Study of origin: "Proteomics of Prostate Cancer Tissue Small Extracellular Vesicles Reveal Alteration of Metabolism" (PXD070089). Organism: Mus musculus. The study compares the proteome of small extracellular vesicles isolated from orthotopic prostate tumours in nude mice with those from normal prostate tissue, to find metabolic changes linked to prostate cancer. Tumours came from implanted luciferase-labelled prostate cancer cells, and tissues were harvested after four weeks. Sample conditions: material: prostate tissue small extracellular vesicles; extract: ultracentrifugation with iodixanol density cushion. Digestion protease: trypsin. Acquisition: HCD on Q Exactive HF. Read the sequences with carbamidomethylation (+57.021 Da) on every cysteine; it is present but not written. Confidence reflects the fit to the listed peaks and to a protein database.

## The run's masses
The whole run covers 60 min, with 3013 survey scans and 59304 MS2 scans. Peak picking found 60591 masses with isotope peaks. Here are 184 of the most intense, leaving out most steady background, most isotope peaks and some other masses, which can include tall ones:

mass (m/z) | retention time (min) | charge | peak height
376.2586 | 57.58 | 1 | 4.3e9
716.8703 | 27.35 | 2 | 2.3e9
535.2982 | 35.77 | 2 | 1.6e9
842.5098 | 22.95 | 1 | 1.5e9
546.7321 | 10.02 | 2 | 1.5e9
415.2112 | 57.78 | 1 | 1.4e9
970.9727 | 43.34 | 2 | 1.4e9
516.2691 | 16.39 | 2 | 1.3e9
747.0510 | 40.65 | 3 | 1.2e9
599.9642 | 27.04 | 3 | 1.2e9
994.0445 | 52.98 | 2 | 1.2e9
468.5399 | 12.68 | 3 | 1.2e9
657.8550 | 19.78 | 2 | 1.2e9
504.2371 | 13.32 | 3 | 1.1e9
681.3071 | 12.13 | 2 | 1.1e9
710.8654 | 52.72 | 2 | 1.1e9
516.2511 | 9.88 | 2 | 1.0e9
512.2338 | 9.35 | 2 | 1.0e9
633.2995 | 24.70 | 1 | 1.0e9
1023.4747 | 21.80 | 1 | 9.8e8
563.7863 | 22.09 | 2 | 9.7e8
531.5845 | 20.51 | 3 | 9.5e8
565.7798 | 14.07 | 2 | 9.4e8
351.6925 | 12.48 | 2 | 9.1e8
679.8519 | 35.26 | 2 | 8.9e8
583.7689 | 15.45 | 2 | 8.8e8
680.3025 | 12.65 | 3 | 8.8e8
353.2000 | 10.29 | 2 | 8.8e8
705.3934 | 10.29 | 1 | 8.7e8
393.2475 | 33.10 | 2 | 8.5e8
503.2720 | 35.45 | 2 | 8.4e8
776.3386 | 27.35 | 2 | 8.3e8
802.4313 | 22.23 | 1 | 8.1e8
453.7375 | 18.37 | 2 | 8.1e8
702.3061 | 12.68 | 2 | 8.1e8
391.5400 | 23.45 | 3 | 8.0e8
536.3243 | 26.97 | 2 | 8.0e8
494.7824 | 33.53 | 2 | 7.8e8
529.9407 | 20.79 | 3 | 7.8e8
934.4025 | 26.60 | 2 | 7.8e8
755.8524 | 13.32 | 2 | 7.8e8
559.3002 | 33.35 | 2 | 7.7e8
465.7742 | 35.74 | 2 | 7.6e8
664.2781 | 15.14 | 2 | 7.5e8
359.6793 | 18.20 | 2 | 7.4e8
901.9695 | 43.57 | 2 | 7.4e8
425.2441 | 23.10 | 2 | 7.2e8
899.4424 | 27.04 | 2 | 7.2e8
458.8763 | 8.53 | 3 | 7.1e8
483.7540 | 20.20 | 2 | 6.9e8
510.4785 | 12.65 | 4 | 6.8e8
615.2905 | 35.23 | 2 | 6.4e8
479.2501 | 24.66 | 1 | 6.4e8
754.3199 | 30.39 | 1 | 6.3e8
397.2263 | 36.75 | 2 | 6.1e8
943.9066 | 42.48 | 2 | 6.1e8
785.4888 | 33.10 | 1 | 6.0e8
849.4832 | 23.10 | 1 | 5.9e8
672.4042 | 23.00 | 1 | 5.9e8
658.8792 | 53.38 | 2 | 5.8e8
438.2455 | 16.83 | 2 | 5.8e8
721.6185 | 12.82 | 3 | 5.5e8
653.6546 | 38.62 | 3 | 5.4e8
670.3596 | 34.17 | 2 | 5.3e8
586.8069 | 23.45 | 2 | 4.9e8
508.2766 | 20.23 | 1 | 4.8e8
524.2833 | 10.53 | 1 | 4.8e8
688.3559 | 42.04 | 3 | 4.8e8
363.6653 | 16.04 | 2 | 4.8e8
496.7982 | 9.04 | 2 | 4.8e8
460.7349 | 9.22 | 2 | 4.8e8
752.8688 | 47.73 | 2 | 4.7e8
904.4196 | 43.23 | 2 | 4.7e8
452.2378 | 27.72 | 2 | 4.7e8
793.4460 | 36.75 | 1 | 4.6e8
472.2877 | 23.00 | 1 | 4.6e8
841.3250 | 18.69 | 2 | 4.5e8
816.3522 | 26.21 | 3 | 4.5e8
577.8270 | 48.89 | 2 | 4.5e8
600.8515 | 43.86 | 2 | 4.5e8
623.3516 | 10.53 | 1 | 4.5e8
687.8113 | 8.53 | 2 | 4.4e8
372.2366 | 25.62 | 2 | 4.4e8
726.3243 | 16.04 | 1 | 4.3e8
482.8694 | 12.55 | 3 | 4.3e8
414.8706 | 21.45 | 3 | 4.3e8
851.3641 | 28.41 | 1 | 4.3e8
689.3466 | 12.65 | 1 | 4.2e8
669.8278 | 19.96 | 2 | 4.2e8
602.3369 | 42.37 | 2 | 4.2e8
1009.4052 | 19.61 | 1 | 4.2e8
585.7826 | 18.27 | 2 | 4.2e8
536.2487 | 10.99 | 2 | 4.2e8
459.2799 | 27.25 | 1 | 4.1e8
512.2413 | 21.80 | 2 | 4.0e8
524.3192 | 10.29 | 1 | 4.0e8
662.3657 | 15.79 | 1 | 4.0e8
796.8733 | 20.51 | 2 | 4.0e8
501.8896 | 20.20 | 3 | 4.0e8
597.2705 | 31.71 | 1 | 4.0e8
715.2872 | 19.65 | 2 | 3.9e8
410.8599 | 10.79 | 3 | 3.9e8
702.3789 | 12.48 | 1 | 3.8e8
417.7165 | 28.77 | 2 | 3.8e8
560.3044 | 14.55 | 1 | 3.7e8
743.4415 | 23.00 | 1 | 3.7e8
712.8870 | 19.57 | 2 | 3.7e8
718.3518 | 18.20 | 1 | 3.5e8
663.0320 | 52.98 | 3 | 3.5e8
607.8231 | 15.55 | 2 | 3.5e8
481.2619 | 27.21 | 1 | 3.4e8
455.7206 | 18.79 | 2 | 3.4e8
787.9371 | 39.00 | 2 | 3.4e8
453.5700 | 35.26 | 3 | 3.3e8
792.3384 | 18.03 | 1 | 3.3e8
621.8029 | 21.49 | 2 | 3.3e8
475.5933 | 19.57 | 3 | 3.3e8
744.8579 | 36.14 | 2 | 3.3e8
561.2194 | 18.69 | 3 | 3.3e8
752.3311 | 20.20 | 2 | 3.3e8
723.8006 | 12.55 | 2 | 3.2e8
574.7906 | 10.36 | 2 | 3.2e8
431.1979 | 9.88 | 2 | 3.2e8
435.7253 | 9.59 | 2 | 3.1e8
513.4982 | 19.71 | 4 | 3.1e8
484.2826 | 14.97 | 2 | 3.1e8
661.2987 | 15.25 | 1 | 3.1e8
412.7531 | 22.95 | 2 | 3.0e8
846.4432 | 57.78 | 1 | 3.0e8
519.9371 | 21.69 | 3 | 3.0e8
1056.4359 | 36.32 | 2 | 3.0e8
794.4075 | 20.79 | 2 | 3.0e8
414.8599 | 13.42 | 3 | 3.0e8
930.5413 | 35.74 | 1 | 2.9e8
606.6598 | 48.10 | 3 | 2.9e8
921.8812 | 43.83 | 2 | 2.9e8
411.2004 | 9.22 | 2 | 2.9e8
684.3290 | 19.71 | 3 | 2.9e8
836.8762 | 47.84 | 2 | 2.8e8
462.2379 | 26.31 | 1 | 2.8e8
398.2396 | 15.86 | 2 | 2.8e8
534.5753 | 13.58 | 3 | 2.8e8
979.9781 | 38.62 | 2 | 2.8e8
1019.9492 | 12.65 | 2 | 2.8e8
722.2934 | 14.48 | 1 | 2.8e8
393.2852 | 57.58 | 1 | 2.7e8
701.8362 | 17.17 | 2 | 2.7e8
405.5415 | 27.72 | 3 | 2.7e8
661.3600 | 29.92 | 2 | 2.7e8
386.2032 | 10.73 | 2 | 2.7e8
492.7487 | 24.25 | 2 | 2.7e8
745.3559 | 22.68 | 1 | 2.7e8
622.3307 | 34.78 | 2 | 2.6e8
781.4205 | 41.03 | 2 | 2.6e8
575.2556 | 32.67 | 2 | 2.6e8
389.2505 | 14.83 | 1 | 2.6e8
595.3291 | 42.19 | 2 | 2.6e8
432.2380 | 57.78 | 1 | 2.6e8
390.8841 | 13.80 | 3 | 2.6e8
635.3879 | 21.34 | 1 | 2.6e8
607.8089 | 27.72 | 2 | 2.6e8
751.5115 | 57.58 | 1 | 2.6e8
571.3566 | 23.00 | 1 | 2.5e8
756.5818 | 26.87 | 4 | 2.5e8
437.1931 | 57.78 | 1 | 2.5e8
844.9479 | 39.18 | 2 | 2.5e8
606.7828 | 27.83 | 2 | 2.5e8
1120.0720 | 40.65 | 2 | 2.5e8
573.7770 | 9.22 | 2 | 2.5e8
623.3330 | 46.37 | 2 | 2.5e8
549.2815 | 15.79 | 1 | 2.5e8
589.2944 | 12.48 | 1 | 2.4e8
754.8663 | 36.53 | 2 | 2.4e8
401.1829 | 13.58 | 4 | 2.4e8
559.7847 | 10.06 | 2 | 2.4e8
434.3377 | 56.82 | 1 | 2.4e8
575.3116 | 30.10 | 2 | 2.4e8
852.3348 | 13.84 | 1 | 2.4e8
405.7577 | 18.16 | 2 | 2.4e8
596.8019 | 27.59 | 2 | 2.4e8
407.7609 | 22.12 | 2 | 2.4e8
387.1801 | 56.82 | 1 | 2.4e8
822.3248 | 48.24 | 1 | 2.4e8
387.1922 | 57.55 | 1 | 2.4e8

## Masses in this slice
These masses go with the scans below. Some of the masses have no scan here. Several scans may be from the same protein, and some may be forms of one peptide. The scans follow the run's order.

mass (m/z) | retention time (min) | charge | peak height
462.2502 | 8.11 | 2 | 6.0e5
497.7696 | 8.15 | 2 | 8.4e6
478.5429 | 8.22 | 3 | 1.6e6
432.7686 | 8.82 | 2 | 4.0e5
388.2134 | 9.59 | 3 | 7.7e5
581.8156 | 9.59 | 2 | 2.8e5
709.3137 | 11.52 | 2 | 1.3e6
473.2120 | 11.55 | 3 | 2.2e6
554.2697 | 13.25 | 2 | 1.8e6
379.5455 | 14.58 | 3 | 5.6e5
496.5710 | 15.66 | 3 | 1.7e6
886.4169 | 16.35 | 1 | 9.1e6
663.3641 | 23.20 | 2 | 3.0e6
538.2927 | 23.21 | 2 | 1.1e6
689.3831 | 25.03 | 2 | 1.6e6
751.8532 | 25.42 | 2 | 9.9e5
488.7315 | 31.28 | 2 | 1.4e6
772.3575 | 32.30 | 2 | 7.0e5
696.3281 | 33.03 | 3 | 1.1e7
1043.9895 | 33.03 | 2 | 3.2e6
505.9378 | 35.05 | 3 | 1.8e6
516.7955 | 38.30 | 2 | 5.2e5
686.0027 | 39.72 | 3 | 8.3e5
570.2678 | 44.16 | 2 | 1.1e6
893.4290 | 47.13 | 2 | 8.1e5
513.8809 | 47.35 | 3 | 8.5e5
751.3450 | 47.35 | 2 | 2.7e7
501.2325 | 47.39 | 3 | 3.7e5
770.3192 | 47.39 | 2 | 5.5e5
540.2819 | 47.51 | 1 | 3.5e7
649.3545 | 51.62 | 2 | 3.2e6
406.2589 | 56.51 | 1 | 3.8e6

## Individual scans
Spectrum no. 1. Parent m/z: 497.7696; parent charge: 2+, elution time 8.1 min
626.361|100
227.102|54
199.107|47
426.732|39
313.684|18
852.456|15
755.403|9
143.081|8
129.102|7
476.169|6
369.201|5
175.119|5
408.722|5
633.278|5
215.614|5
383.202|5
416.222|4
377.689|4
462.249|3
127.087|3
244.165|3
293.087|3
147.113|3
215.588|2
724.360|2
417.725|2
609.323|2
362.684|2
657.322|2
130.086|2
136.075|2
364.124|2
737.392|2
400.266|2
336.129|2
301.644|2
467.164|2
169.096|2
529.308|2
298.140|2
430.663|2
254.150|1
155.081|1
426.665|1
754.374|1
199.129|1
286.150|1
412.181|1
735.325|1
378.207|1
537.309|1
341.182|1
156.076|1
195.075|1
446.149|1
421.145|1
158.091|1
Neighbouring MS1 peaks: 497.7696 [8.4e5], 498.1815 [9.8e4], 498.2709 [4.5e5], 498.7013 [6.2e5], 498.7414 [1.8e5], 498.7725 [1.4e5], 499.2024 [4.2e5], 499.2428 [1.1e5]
Annotation: y1 +K (147.113); y2 +P (244.165); y3 +R (400.266); y4 +E (529.308); y5 +P (626.361); y5^2 (313.684); y6 +E (755.403); y6^2 (378.207); y7 +P (852.456); y7^2 (426.732); y8^2 +A (462.249); b2 +AA (143.081); y1-H2O (129.102); y1-NH3 (130.086); y6-H2O (737.392); y6-H2O^2 (369.201); y7-H2O^2 (417.725); internal AP (169.096); internal PE-CO (199.107); internal PE (227.102); internal ER (286.150); internal APE (298.140); internal PER (383.202)
Putative IDs:
  AAPEPERPK | confident, 99%
Protein: Myosin light chain 3 (Myl3, P09542)

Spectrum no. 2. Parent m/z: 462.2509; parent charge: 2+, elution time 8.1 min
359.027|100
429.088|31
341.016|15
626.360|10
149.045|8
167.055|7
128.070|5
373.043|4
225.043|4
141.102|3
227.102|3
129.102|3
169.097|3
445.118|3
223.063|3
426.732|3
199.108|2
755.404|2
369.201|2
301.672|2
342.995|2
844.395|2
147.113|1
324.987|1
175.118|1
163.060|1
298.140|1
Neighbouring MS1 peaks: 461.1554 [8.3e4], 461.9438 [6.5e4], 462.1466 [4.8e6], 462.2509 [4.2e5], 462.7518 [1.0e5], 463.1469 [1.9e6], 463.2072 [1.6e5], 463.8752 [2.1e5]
Against scan 1, this peptide measures about 71.04 Da lighter. Shared peaks include that scan's y1, y5, y6 and y7^2.
Annotation: y1 +K (147.113); y5 (626.360); y6 +E (755.404); y7^2 +P (426.732); b2 +AP (169.097); b3 +E (298.140); y1-H2O (129.102); y6-H2O^2 (369.201); a2 (141.102)
Putative IDs:
  APEPERPK | likely, 70%
Protein: Myosin light chain 3 (Myl3, P09542), if the peptide is right

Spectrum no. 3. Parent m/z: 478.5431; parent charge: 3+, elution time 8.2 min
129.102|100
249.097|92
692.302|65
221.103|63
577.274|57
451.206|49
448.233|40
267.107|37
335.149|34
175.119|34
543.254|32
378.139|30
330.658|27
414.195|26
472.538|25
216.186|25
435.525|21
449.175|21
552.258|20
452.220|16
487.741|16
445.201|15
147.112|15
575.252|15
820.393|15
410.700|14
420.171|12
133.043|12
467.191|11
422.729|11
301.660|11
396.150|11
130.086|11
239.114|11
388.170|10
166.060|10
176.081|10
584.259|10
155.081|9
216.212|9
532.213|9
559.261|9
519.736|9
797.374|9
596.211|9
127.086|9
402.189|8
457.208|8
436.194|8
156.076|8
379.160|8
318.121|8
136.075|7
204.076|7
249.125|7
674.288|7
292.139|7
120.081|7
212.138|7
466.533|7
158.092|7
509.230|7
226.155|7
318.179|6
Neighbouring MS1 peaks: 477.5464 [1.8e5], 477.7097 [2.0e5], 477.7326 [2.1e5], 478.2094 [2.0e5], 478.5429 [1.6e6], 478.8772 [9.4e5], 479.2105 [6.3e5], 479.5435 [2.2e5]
Annotation: y1 +R (175.119); y2 +C (335.149); y3 +L (448.233); y4 +E (577.274); y5 +D (692.302); y6 +K (820.393); y6^2 (410.700); y8^2 +AM[Oxidation] (519.736); y9^2 +E (584.259); y10^3 +H (435.525); b2 +EH (267.107); b3 +E (396.150); b4 +A (467.191); y1-NH3 (158.092); y2-NH3 (318.121); y4-H2O (559.261); y5-H2O (674.288); y6-NH3^2 (402.189); y8-CH4SO^2 (487.741); y9-CH4SO^2 (552.258); y9-H2O^2 (575.252); b2-H2O (249.097); b3-H2O (378.139); b4-H2O (449.175); b5-H2O (596.211); b7-H2O^2 (420.171); a2 (239.114); prec-CH4SO^3 (457.208); prec-H2O^3 (472.538); immonium C(cam) (133.043)
Putative IDs:
  EHEAM[Oxidation]KDELCR | confident, 99%
Protein: Microfibrillar-associated protein 5 (Mfap5, Q9QZJ6)

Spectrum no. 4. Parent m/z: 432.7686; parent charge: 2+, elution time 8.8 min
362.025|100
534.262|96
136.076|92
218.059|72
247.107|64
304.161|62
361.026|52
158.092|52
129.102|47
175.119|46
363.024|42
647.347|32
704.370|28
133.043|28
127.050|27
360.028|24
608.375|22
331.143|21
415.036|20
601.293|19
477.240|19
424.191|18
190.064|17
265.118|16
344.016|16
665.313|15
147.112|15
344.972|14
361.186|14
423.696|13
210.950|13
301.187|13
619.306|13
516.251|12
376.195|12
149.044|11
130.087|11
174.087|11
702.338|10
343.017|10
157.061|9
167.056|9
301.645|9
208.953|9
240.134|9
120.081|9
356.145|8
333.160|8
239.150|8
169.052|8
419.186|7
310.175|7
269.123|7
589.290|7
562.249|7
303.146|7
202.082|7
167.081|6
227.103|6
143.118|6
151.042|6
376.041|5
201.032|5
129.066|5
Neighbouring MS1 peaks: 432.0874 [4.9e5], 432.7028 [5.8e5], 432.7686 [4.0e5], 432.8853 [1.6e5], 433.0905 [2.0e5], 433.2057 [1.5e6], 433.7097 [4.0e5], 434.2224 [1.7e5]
Annotation: y1 +K (147.112); y3 +PG (301.187); y6 +PPL (608.375); y1-H2O (129.102); y1-NH3 (130.087); b2-H2O (239.150); b2-NH3 (240.134)
Putative IDs:
  KQPPLPGK | probable, 90%
Protein: Complement decay-accelerating factor, GPI-anchored (Cd55, Q61475)

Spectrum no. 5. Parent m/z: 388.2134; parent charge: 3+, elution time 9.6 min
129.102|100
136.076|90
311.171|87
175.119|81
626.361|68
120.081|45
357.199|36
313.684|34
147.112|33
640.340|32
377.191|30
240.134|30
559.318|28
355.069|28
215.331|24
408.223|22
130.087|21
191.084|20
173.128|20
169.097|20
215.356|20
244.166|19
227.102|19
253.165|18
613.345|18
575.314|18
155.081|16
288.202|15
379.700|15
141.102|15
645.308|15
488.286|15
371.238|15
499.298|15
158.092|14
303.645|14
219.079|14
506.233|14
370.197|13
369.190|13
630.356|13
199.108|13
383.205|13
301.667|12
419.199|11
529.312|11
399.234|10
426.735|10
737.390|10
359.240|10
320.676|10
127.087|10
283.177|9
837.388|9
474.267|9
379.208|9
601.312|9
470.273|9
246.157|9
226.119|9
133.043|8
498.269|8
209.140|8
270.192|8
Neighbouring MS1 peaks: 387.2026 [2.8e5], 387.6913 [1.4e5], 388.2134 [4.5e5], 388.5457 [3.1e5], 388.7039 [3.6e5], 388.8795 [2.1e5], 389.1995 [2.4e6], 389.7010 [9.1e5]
Against scan 1, this peptide measures about 168.09 Da heavier. Recurring here: that scan's y1, y2, y4, y5, y5^2 and y7^2. Shifted by that mass: that scan's b2 to 311.171 (b4 here).
Annotation: y1 +K (147.112); y2 +P (244.166); y4 +ER (529.312); y5 +P (626.361); y5^2 (313.684); y7^2 +PE (426.735); b2 +PA (169.097); b3 +A (240.134); b4 +A (311.171); b5 +P (408.223); y1-H2O (129.102); y1-NH3 (130.087); y6-H2O (737.390); a2 (141.102); a4 (283.177); internal PER (383.205)
Putative IDs:
  PAAAPEPERPK | confident, 99%
Protein: Myosin light chain 3 (Myl3, P09542)

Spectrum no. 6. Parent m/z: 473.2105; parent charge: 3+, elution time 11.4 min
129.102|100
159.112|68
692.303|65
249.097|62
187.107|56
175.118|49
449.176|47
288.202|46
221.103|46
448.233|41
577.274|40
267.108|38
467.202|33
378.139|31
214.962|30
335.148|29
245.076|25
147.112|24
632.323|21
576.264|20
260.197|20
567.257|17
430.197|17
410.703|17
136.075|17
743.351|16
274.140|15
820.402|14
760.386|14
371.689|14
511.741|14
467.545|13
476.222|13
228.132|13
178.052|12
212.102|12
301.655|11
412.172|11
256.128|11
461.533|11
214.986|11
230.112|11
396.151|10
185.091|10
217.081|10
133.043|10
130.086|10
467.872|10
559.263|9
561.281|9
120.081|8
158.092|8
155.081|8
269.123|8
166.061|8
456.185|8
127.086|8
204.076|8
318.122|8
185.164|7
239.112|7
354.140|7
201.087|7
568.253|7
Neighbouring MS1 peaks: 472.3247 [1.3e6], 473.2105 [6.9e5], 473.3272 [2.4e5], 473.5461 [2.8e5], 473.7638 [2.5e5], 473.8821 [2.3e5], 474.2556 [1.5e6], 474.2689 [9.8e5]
Compared with scan 3, the neutral mass is about 16.00 Da lighter. Shared peaks include that scan's b3, y1, y2, y3, y4, y5, y6 and y6^2. Moved by the same mass, divided by the ion's charge: that scan's y8^2 to 511.741, y9^2 to 576.264, y10^3 to 430.197.
Annotation: y1 +R (175.118); y2 +C (335.148); y3 +L (448.233); y4 +E (577.274); y5 +D (692.303); y6 +K (820.402); y6^2 (410.703); y7^2 +M (476.222); y8^2 +A (511.741); y9^2 +E (576.264); y10^3 +H (430.197); b2 +EH (267.108); b3 +E (396.151); y1-NH3 (158.092); y2-NH3 (318.122); y4-H2O (559.263); y9-H2O^2 (567.257); b2-H2O (249.097); b3-H2O (378.139); b4-H2O (449.176); b7-H2O^2 (412.172); a2 (239.112); prec-H2O^3 (467.202); internal EA (201.087); internal DE-CO (217.081); internal DE (245.076); immonium C(cam) (133.043)
Putative IDs:
  EHEAMKDELCR | confident, 99%
Protein: Microfibrillar-associated protein 5 (Mfap5, Q9QZJ6)

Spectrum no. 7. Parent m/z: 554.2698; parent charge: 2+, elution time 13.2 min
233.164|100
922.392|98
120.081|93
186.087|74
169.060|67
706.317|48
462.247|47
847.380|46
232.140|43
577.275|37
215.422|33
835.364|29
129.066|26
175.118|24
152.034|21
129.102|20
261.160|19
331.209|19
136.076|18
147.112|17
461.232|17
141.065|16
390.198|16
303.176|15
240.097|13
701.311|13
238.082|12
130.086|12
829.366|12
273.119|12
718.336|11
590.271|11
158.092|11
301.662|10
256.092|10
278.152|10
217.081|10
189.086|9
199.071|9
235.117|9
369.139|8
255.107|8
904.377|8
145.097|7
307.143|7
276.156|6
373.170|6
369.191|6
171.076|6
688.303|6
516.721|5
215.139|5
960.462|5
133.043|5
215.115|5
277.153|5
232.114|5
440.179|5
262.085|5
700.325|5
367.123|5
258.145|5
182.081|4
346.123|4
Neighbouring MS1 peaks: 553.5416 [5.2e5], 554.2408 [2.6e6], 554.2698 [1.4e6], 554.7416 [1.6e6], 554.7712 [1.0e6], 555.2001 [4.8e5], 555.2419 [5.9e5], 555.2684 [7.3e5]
Annotation: y1 +K (147.112); y2 +E (276.156); y4 +AN (461.232); y5 +E (590.271); y7 +EQ (847.380); y8 +I (960.462); b2 +FI (261.160); b3 +E (390.198); b6 +QEA (718.336); y1-H2O (129.102); y1-NH3 (130.086); y2-H2O (258.145); y3-NH3 (373.170); y7-H2O (829.366); b6-H2O (700.325); b6-NH3 (701.311); a2 (233.164); immonium F (120.081)
Putative IDs:
  FIEQEANEK | confident, 99%
Protein: V-type proton ATPase subunit E 1 (Atp6v1e1, P50518) (or a close relative)

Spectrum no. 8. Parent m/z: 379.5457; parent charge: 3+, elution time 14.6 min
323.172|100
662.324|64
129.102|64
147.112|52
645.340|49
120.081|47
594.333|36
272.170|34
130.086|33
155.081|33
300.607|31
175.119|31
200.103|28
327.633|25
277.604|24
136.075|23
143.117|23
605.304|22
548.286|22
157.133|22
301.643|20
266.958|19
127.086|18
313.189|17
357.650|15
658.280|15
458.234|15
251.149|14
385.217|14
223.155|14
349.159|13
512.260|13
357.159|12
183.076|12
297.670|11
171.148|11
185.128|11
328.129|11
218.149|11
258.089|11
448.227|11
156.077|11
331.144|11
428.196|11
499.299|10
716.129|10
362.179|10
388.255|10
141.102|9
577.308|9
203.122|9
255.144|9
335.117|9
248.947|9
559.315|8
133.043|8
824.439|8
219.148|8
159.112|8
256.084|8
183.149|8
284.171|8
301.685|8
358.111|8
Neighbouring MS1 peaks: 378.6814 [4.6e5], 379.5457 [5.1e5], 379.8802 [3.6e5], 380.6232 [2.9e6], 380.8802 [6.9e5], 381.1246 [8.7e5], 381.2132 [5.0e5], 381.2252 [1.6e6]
Annotation: y1 +K (147.112); y5 (594.333); y5^2 (297.670); y7 +MV (824.439); b2 +IA (185.128); b3 +Q (313.189); y1-H2O (129.102); y1-NH3 (130.086); y5-NH3 (577.308); a2 (157.133)
Putative IDs:
  IAQMVPNHVK | possible, 50%
Protein: Epoxide hydrolase 1 (Ephx1, Q9D379), if the peptide is right

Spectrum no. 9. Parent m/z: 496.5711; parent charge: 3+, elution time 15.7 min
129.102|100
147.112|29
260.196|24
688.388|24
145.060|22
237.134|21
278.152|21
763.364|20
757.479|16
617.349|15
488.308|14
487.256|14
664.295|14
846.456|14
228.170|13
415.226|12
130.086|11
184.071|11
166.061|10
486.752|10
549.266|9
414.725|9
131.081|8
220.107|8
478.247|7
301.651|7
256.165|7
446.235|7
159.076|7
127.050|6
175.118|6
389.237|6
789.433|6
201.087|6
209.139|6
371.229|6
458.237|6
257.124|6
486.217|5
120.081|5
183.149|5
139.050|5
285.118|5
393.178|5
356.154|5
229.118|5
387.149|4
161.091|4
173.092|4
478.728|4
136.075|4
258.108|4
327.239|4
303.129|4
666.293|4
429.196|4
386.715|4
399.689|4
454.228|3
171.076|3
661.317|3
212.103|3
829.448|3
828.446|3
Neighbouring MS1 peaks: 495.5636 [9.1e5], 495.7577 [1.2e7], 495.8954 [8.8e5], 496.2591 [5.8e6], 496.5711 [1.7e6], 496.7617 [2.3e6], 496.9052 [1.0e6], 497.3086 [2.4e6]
Annotation: y1 +R (175.118); y5 (661.317); y6^2 +H (399.689); b9^2 (478.728); b2-H2O (171.076); a2 (161.091)
Putative IDs:
  STETIASHEDIER | possible, 55%
Protein: Galectin-3-binding protein (Lgals3bp, Q07797), if the peptide is right

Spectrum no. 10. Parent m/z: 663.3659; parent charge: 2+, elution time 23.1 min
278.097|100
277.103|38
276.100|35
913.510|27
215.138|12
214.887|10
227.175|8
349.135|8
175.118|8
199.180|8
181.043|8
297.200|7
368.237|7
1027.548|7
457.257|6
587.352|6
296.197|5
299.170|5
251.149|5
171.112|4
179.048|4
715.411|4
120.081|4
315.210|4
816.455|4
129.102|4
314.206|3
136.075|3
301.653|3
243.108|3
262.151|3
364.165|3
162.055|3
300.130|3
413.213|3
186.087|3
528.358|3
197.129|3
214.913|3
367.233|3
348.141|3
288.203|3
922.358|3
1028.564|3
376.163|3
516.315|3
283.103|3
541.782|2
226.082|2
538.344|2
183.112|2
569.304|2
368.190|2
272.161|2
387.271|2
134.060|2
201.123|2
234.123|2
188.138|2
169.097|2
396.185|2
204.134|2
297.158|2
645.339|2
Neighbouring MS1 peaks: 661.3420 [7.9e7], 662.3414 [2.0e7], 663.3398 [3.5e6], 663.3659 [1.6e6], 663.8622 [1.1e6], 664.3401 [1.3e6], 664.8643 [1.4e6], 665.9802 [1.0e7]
Annotation: y1 +R (175.118); y2 +L (288.203); y3 +V (387.271); y4 +E (516.315); y5 +A (587.352); y6 +Q (715.411); y7 +T (816.455); y8 +P (913.510); y8^2 (457.257); y9 +N (1027.548); b2 +LG (171.112); b3 +Q (299.170); b4 +N (413.213); y10-H2O^2 (569.304); b4-NH3 (396.185)
Putative IDs:
  LGQNPTQAEVLR | confident, 99%
Protein: Myosin light chain 3 (Myl3, P09542)

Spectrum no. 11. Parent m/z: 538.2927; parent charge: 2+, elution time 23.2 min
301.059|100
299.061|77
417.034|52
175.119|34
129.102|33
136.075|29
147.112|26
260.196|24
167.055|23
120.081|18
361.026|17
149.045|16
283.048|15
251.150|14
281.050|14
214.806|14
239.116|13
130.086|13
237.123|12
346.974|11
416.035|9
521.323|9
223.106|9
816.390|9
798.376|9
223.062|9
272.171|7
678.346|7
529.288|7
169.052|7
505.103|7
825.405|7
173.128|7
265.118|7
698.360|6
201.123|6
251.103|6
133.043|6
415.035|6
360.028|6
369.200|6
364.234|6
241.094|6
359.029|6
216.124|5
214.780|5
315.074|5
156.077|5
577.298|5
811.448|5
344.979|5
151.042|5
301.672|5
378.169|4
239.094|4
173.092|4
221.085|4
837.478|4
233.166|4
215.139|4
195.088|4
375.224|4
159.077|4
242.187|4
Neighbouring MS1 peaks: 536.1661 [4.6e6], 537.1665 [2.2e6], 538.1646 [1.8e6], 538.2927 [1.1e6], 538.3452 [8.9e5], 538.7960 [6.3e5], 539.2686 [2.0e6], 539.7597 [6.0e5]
Annotation: y1 +K (147.112); y2 +I (260.196); y3 +D (375.224); y7 (837.478); b2 +HT (239.116); b7 (816.390); y1-H2O (129.102); y1-NH3 (130.086); y2-H2O (242.187); b7-H2O (798.376); prec-H2O^2 (529.288); immonium Y (136.075)
Putative IDs:
  HTLSYVDIK | confident, 99%
Protein: Succinate dehydrogenase [ubiquinone] flavoprotein subunit, mitochondrial (Sdha, Q8K2B3)

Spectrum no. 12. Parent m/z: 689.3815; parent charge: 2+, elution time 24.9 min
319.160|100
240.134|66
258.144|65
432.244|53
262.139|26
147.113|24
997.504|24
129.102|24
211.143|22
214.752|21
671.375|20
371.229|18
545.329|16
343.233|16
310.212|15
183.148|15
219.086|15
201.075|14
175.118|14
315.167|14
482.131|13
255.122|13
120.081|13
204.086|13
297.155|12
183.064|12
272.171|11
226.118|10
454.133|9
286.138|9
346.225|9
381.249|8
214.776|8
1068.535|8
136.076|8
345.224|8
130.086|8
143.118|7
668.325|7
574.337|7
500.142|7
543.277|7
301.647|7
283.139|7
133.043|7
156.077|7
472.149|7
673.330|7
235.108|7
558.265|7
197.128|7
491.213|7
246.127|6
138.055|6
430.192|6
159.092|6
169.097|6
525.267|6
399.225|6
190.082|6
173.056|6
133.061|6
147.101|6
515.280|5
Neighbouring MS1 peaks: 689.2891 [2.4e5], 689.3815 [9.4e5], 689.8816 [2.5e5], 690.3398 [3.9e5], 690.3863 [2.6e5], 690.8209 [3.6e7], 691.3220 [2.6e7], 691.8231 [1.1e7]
Annotation: y1 +R (175.118); y2 +P (272.171); y7 (673.330); y10 +PQV (997.504); y11 +A (1068.535); b2 +PL (211.143); b3 +V (310.212); b4 +A (381.249); a2 (183.148)
Putative IDs:
  PLVAPQVGGGTEPR | likely, 70%
Protein: Monocarboxylate transporter 4 (Slc16a3, P57787), if the peptide is right

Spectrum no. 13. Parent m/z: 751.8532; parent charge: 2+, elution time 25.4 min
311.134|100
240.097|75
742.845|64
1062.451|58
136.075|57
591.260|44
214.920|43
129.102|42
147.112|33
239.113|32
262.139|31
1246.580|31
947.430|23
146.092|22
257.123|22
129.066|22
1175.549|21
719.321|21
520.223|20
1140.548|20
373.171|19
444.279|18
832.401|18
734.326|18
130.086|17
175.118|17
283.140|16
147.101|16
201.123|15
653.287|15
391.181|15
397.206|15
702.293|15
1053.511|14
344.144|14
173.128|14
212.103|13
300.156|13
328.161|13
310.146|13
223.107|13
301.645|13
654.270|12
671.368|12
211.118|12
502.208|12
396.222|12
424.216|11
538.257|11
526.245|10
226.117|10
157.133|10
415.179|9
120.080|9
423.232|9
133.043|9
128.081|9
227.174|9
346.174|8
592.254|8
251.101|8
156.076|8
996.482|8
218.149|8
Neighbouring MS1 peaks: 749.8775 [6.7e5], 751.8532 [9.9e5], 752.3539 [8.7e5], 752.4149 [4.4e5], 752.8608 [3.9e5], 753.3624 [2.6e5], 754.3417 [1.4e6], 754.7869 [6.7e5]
Annotation: y1 +K (147.112); y2 +D (262.139); y3 +E (391.181); y4 +E (520.223); y5 +A (591.260); y6 +Q (719.321); y7 +L (832.401); y8 +D (947.430); y9 +D (1062.451); y10 +L (1175.549); y11 +A (1246.580); b2 +QQ (257.123); b3 +A (328.161); y1-H2O (129.102); y1-NH3 (130.086); y3-H2O (373.171); y4-H2O (502.208); y6-NH3 (702.293); b2-H2O (239.113); b2-NH3 (240.097); b3-H2O (310.146); b3-NH3 (311.134); b4-H2O (423.232); b4-NH3 (424.216); b5-H2O (538.257); b6-H2O (653.287); b6-NH3 (654.270); prec-H2O^2 (742.845); internal ALD (300.156); internal LDD (344.144); internal ALDD (415.179)
Putative IDs:
  QQALDDLQAEEDK | confident, 99%
Protein: Myosin-7 (Myh7, Q91Z83) (or a close relative)

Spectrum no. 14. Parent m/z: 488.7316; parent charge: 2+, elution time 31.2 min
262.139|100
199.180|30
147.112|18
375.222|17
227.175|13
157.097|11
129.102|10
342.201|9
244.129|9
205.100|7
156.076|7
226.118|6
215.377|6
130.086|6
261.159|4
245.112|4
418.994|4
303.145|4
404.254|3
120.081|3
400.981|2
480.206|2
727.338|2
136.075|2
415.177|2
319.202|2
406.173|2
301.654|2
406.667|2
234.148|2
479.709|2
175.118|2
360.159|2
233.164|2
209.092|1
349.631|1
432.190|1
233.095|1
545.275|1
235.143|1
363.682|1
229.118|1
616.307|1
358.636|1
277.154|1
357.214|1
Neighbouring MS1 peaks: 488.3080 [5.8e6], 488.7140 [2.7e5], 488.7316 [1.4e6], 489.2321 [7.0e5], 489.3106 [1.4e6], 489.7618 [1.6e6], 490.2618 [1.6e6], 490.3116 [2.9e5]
Annotation: y1 +H (156.076); y2 +F (303.145); y5 +ALE (616.307); b2 +TM (233.095); b4 +QA (432.190); b5 +L (545.275); y6-NH3 (727.338); y6-H2O^2 (363.682); a2 (205.100); immonium F (120.081)
Putative IDs:
  TMQALEFH | probable, 85%
Protein: Galectin-3-binding protein (Lgals3bp, Q07797)

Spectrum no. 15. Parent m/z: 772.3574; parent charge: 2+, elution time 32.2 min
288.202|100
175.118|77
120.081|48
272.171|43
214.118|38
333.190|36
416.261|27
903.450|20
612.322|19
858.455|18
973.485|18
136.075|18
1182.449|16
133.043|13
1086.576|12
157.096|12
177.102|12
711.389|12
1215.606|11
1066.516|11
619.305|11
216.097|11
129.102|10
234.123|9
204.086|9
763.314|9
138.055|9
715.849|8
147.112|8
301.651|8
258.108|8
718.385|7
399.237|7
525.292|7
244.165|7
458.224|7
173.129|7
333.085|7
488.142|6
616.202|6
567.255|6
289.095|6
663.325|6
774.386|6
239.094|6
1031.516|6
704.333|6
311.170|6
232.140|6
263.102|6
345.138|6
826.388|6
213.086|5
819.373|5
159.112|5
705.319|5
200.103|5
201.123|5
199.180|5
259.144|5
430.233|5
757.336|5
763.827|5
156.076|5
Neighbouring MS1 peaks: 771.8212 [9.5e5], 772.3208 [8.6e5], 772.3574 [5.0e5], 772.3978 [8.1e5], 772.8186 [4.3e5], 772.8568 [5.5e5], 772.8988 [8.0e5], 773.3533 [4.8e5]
Annotation: y1 +R (175.118); y2 +L (288.202); y5 +SED (619.305); y8 +GQV (903.450); y9 +Y (1066.516); b2 +FD (263.102); immonium F (120.081); immonium Y (136.075)
Putative IDs:
  FDNTYGQVSEDLR | confident, 99%
Protein: Fibrinogen alpha chain (Fga, E9PV24)

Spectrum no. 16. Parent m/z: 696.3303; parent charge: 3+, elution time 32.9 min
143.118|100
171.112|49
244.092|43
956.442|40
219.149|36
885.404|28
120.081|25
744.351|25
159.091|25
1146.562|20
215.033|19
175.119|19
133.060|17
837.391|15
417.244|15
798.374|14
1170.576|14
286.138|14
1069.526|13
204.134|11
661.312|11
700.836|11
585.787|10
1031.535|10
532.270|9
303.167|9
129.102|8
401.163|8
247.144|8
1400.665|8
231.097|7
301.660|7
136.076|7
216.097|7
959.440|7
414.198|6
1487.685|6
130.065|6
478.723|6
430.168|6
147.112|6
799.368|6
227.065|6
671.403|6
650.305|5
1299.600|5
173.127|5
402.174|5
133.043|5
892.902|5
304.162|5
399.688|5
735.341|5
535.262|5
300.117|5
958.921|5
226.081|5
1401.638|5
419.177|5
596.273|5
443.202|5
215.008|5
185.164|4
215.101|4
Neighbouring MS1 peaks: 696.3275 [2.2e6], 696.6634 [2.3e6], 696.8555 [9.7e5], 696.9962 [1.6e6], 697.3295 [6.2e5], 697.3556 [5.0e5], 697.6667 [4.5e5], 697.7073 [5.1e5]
Annotation: y1 +R (175.119); y2 +E (304.162); y3 +I (417.244); y4 +D (532.270); y5 +E (661.312); y6 +H (798.374); y6^2 (399.688); y7 +S (885.404); y7^2 (443.202); y8 +A (956.442); y8^2 (478.723); y9 +I (1069.526); y9^2 (535.262); y10 +T (1170.576); y10^2 (585.787); y11 +E (1299.600); y11^2 (650.305); y12 +T (1400.665); y12^2 (700.836); y13 +S (1487.685); y13^2 (744.351); y14^2 +W (837.391); y16^2 +DQ (958.921); b2 +AV (171.112); b3 +D (286.138); b4 +Q (414.198); y13-H2O^2 (735.341); y15-NH3^2 (892.902); a2 (143.118); internal VD (215.101); internal DQ-CO (216.097); internal TE (231.097); internal DQ (244.092); internal QWS (402.174); internal STET (419.177); internal DQW (430.168); immonium W (159.091)
Putative IDs:
  AVDQWSTETIASHEDIER | confident, 99%
Protein: Galectin-3-binding protein (Lgals3bp, Q07797)

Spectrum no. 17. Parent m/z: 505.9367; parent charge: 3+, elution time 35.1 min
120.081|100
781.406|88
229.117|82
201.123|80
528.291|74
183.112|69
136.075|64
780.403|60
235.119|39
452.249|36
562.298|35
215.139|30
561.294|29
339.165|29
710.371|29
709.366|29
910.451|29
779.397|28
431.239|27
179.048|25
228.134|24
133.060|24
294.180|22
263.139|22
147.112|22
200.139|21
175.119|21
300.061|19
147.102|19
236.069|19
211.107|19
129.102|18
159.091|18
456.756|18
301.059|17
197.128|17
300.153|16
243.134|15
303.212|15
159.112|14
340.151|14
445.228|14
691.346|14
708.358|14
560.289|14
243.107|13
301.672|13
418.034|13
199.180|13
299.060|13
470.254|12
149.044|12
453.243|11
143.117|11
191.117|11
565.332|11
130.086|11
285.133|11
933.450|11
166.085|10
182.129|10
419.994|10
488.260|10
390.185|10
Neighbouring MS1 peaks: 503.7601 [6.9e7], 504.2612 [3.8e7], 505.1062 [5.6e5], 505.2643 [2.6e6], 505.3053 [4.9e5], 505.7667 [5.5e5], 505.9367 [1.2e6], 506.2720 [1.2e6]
Annotation: y1 +K (147.112); y2 +F (294.180); y3 +H (431.239); y4 +P (528.291); y5 +Y (691.346); y7 +NQ (933.450); b2 +QV (228.134); b4 +EI (470.254); y1-H2O (129.102); y1-NH3 (130.086); b2-NH3 (211.107); b3-H2O (339.165); b3-NH3 (340.151); b4-H2O (452.249); b5-H2O (565.332); a2 (200.139); immonium F (120.081); immonium Y (136.075)
Putative IDs:
  QVEILNQYPHFK | confident, 99%
Protein: Epoxide hydrolase 1 (Ephx1, Q9D379)

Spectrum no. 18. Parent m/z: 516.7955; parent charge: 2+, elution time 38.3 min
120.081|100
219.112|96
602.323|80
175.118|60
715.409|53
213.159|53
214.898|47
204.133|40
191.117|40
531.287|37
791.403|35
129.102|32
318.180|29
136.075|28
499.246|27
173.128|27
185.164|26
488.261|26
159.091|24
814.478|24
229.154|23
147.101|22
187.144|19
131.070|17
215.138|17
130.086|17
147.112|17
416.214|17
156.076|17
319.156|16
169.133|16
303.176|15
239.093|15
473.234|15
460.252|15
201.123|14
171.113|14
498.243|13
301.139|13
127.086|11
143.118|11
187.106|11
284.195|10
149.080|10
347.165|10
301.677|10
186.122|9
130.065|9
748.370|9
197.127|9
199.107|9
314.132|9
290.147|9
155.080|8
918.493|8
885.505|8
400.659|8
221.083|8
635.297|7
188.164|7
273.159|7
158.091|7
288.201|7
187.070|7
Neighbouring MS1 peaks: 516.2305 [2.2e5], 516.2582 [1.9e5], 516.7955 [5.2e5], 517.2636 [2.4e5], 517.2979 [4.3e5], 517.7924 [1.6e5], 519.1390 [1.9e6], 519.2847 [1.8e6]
Annotation: y1 +R (175.118); y2 +D (290.147); y3 +G (347.165); y4 +I (460.252); y5 +A (531.287); y6 +A (602.323); y7 +I (715.409); y8 +V (814.478); y9 +A (885.505); b2 +FA (219.112); b3 +V (318.180); y1-NH3 (158.091); a2 (191.117); internal AV-CO (143.118); internal AV (171.113); internal VI-CO (185.164); internal VI (213.159); internal AVI (284.195); immonium F (120.081)
Putative IDs:
  FAVIAAIGDR | confident, 99%
Protein: Myosin-7 (Myh7, Q91Z83)

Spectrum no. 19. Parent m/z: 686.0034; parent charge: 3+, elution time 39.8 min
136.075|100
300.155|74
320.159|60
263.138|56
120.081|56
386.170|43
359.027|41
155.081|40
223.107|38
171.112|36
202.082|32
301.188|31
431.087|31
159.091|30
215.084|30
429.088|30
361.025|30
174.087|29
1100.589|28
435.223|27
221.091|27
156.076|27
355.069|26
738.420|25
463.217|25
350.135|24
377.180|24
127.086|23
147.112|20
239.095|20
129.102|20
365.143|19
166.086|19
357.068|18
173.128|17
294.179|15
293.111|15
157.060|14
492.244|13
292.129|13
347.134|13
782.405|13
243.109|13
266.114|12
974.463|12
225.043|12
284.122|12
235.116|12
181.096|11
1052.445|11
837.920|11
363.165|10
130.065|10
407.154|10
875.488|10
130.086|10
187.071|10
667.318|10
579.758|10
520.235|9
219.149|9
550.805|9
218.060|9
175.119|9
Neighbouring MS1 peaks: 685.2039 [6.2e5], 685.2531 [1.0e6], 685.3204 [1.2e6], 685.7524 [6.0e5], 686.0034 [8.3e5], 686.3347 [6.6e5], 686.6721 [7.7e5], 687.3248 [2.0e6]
Annotation: y1 +K (147.112); y2 +F (294.179); y6 (738.420); y7 +H (875.488); y9 +PQ (1100.589); y9^2 (550.805); y13^2 (782.405); b2 +NS (202.082); b3 +Y (365.143); y1-H2O (129.102); y1-NH3 (130.086); y14-NH3^2 (837.920); b3-H2O (347.134); a2 (174.087); internal QSF (363.165); internal FQT (377.180); immonium F (120.081); immonium Y (136.075)
Putative IDs:
  NSYQSFQTPQHPSFLFK | confident, 99%
Protein: Galectin-3-binding protein (Lgals3bp, Q07797)

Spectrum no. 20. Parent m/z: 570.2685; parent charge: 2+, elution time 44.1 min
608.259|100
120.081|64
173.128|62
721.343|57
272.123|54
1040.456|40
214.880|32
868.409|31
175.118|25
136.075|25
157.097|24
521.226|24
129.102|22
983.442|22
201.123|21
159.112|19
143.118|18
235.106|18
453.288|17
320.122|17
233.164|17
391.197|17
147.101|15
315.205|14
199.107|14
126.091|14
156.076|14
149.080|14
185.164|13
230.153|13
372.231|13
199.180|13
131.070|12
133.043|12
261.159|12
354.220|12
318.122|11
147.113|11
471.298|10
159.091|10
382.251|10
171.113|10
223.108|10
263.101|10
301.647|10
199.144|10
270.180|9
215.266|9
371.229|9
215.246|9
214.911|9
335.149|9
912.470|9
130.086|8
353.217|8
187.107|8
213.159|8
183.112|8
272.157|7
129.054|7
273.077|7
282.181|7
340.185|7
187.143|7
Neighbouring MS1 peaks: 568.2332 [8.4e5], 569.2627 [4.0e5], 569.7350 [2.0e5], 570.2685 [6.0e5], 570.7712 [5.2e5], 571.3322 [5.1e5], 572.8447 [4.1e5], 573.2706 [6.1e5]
Annotation: y1 +R (175.118); y2 +C (335.149); y3 +W (521.226); y4 +S (608.259); y5 +L (721.343); y6 +F (868.409); y7 +D (983.442); y8 +G (1040.456); b2 +VG (157.097); b3 +D (272.123); y2-NH3 (318.122); a2 (129.102); internal LS-CO (173.128); internal LS-H2O (183.112); internal LS (201.123); internal FL-CO (233.164); internal DF-CO (235.106); internal FL (261.159); internal DF (263.101); internal GDF (320.122); immonium F (120.081); immonium C(cam) (133.043); immonium W (159.091)
Putative IDs:
  VGDFLSWCR | confident, 99%
Protein: ADP-ribosyl cyclase/cyclic ADP-ribose hydrolase 2 (Bst1, Q64277)

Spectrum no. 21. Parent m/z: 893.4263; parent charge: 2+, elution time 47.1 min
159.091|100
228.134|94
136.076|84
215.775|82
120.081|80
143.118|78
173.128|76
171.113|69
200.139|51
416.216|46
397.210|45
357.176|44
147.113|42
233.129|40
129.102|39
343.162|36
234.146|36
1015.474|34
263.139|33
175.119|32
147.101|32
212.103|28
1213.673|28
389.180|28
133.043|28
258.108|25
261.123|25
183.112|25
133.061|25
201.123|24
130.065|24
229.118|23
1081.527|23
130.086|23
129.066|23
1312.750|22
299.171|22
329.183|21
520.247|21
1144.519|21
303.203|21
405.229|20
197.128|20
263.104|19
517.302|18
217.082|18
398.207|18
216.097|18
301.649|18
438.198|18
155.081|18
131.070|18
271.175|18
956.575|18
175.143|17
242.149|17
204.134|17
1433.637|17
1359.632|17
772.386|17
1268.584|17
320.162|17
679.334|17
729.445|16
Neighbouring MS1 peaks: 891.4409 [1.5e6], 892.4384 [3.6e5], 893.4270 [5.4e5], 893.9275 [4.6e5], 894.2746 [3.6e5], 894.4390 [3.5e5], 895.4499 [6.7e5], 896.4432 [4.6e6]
Annotation: y1 +K (147.113); y2 +S (234.146); y3 +Y (397.210); y6 +DFL (772.386); y8 +GW (1015.474); y9 +E (1144.519); y11 +NT (1359.632); b2 +AV (171.113); b3 +G (228.134); b4 +A (299.171); y1-H2O (129.102); y1-NH3 (130.086); a2 (143.118); a3 (200.139); a4 (271.175); immonium F (120.081); immonium Y (136.076); immonium W (159.091)
Putative IDs:
  AVGAQNTEGWDFLYSK | confident, 99%
Protein: Endoplasmic reticulum aminopeptidase 1 (Erap1, Q9EQH2)

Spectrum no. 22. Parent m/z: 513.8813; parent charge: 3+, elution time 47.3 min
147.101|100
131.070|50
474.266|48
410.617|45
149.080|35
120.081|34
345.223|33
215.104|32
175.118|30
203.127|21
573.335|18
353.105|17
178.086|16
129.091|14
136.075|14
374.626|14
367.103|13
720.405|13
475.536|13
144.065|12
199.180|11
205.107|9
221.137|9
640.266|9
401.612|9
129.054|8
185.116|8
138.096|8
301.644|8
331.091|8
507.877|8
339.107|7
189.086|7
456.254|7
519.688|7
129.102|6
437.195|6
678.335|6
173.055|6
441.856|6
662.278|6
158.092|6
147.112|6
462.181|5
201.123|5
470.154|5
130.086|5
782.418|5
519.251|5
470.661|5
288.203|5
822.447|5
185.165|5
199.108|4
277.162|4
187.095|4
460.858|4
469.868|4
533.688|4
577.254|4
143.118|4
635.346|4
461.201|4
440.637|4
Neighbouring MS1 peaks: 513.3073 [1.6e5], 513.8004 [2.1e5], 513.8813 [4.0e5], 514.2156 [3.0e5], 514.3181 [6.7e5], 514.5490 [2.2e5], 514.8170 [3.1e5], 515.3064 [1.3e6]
Annotation: y1 +R (175.118); y2 +L (288.203); y3 +G (345.223); y4 +E (474.266); y5 +V (573.335); y6 +F (720.405); y7^2 +D[Cation:Ca] (437.195); y11^2 (662.278); y11^3 (441.856); y12^3 +T (475.536); y1-NH3 (158.092); y4-H2O (456.254); a2 (189.086); prec-H2O^3 (507.877); immonium F (120.081); immonium Y (136.075)
Putative IDs:
  DTGTYEDFVEGLR, carrying a calcium ion in place of two protons (+37.947 Da) at an undetermined site | probable, 90%
Protein: Myosin light chain 3 (Myl3, P09542)

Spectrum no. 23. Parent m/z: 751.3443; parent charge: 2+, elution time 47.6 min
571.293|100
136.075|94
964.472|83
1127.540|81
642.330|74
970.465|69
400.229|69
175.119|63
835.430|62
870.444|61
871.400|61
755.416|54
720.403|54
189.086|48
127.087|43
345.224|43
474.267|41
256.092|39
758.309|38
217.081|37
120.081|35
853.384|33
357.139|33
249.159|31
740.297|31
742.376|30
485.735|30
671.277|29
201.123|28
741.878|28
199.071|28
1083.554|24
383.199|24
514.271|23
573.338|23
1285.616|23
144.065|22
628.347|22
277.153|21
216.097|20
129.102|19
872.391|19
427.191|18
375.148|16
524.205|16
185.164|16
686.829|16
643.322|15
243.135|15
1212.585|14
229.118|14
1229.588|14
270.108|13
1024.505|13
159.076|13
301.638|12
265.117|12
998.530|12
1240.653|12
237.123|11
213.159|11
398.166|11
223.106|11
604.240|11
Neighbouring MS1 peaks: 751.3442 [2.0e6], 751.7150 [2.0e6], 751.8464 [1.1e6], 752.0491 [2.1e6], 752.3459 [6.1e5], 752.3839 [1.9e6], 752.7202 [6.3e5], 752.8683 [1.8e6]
Relative to scan 22, this peptide measures about 37.95 Da lighter. Shared peaks include scan 22's y1, y3, y4, y5 and y6.
Annotation: y1 +R (175.119); y3 +GL (345.224); y4 +E (474.267); y5 +V (573.338); y6 +F (720.403); y7 +D (835.430); y8 +E (964.472); y9 +Y (1127.540); y11 +GT (1285.616); b2 +DT (217.081); b4 +GT (375.148); b2-H2O (199.071); b3-H2O (256.092); b4-H2O (357.139); a2 (189.086); immonium F (120.081); immonium Y (136.075)
Putative IDs:
  DTGTYEDFVEGLR | confident, 99%
Protein: Myosin light chain 3 (Myl3, P09542)

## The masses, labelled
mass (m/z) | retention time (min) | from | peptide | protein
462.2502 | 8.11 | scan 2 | APEPERPK (uncertain) | Myl3, if the peptide is right
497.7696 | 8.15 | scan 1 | AAPEPERPK | Myl3
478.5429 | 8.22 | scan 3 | EHEAM[Oxidation]KDELCR | Mfap5
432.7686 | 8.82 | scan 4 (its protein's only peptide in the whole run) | KQPPLPGK | Cd55 (rests on one peptide)
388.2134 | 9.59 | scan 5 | PAAAPEPERPK | Myl3
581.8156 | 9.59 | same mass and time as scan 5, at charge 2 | PAAAPEPERPK | Myl3
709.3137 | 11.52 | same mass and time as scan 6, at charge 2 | EHEAMKDELCR | Mfap5
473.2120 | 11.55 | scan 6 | EHEAMKDELCR | Mfap5
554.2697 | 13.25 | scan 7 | FIEQEANEK | Atp6v1e1 (or a close relative)
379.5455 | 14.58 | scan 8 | IAQMVPNHVK (uncertain) | Ephx1, if the peptide is right
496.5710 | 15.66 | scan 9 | STETIASHEDIER (uncertain) | Lgals3bp, if the peptide is right
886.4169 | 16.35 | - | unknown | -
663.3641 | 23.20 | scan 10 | LGQNPTQAEVLR | Myl3
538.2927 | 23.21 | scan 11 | HTLSYVDIK | Sdha
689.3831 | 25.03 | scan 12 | PLVAPQVGGGTEPR (uncertain) | Slc16a3, if the peptide is right
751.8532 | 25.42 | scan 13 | QQALDDLQAEEDK | Myh7 (or a close relative)
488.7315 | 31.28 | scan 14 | TMQALEFH | Lgals3bp
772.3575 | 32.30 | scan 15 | FDNTYGQVSEDLR | Fga
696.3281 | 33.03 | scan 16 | AVDQWSTETIASHEDIER | Lgals3bp
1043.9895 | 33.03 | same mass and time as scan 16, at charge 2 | AVDQWSTETIASHEDIER | Lgals3bp
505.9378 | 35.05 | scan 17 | QVEILNQYPHFK | Ephx1
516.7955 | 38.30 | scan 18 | FAVIAAIGDR | Myh7
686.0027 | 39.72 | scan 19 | NSYQSFQTPQHPSFLFK | Lgals3bp
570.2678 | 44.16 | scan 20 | VGDFLSWCR | Bst1
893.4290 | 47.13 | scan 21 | AVGAQNTEGWDFLYSK | Erap1
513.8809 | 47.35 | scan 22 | DTGTYEDFVEGLR plus a calcium ion in place of two protons (+37.947 Da), site not determined | Myl3
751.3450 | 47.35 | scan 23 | DTGTYEDFVEGLR | Myl3
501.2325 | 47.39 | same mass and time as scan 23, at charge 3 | DTGTYEDFVEGLR | Myl3
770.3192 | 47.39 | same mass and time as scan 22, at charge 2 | DTGTYEDFVEGLR and a calcium ion in place of two protons (+37.947 Da), position not fixed by the fragments | Myl3
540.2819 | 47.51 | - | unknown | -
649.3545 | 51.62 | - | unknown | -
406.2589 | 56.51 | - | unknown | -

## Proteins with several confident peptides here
- Scans 1, 5, 10, 22 and 23: 4 peptides of Myosin light chain 3 (Myl3, P09542). These scans cover residues 32-42, 92-103 and 135-147 of its 204 residues. Scan 2 may belong here too.
- Scans 13 and 18: 2 peptides of Myosin-7 (Myh7, Q91Z83). These scans cover residues 195-204 and 1004-1016 of its 1935 residues. 1 of the peptides could also come from a close relative.
- Scans 14, 16 and 19: 3 peptides of Galectin-3-binding protein (Lgals3bp, Q07797). These scans cover residues 324-341, 377-384 and 448-464 of its 577 residues. Scan 9 may belong here too.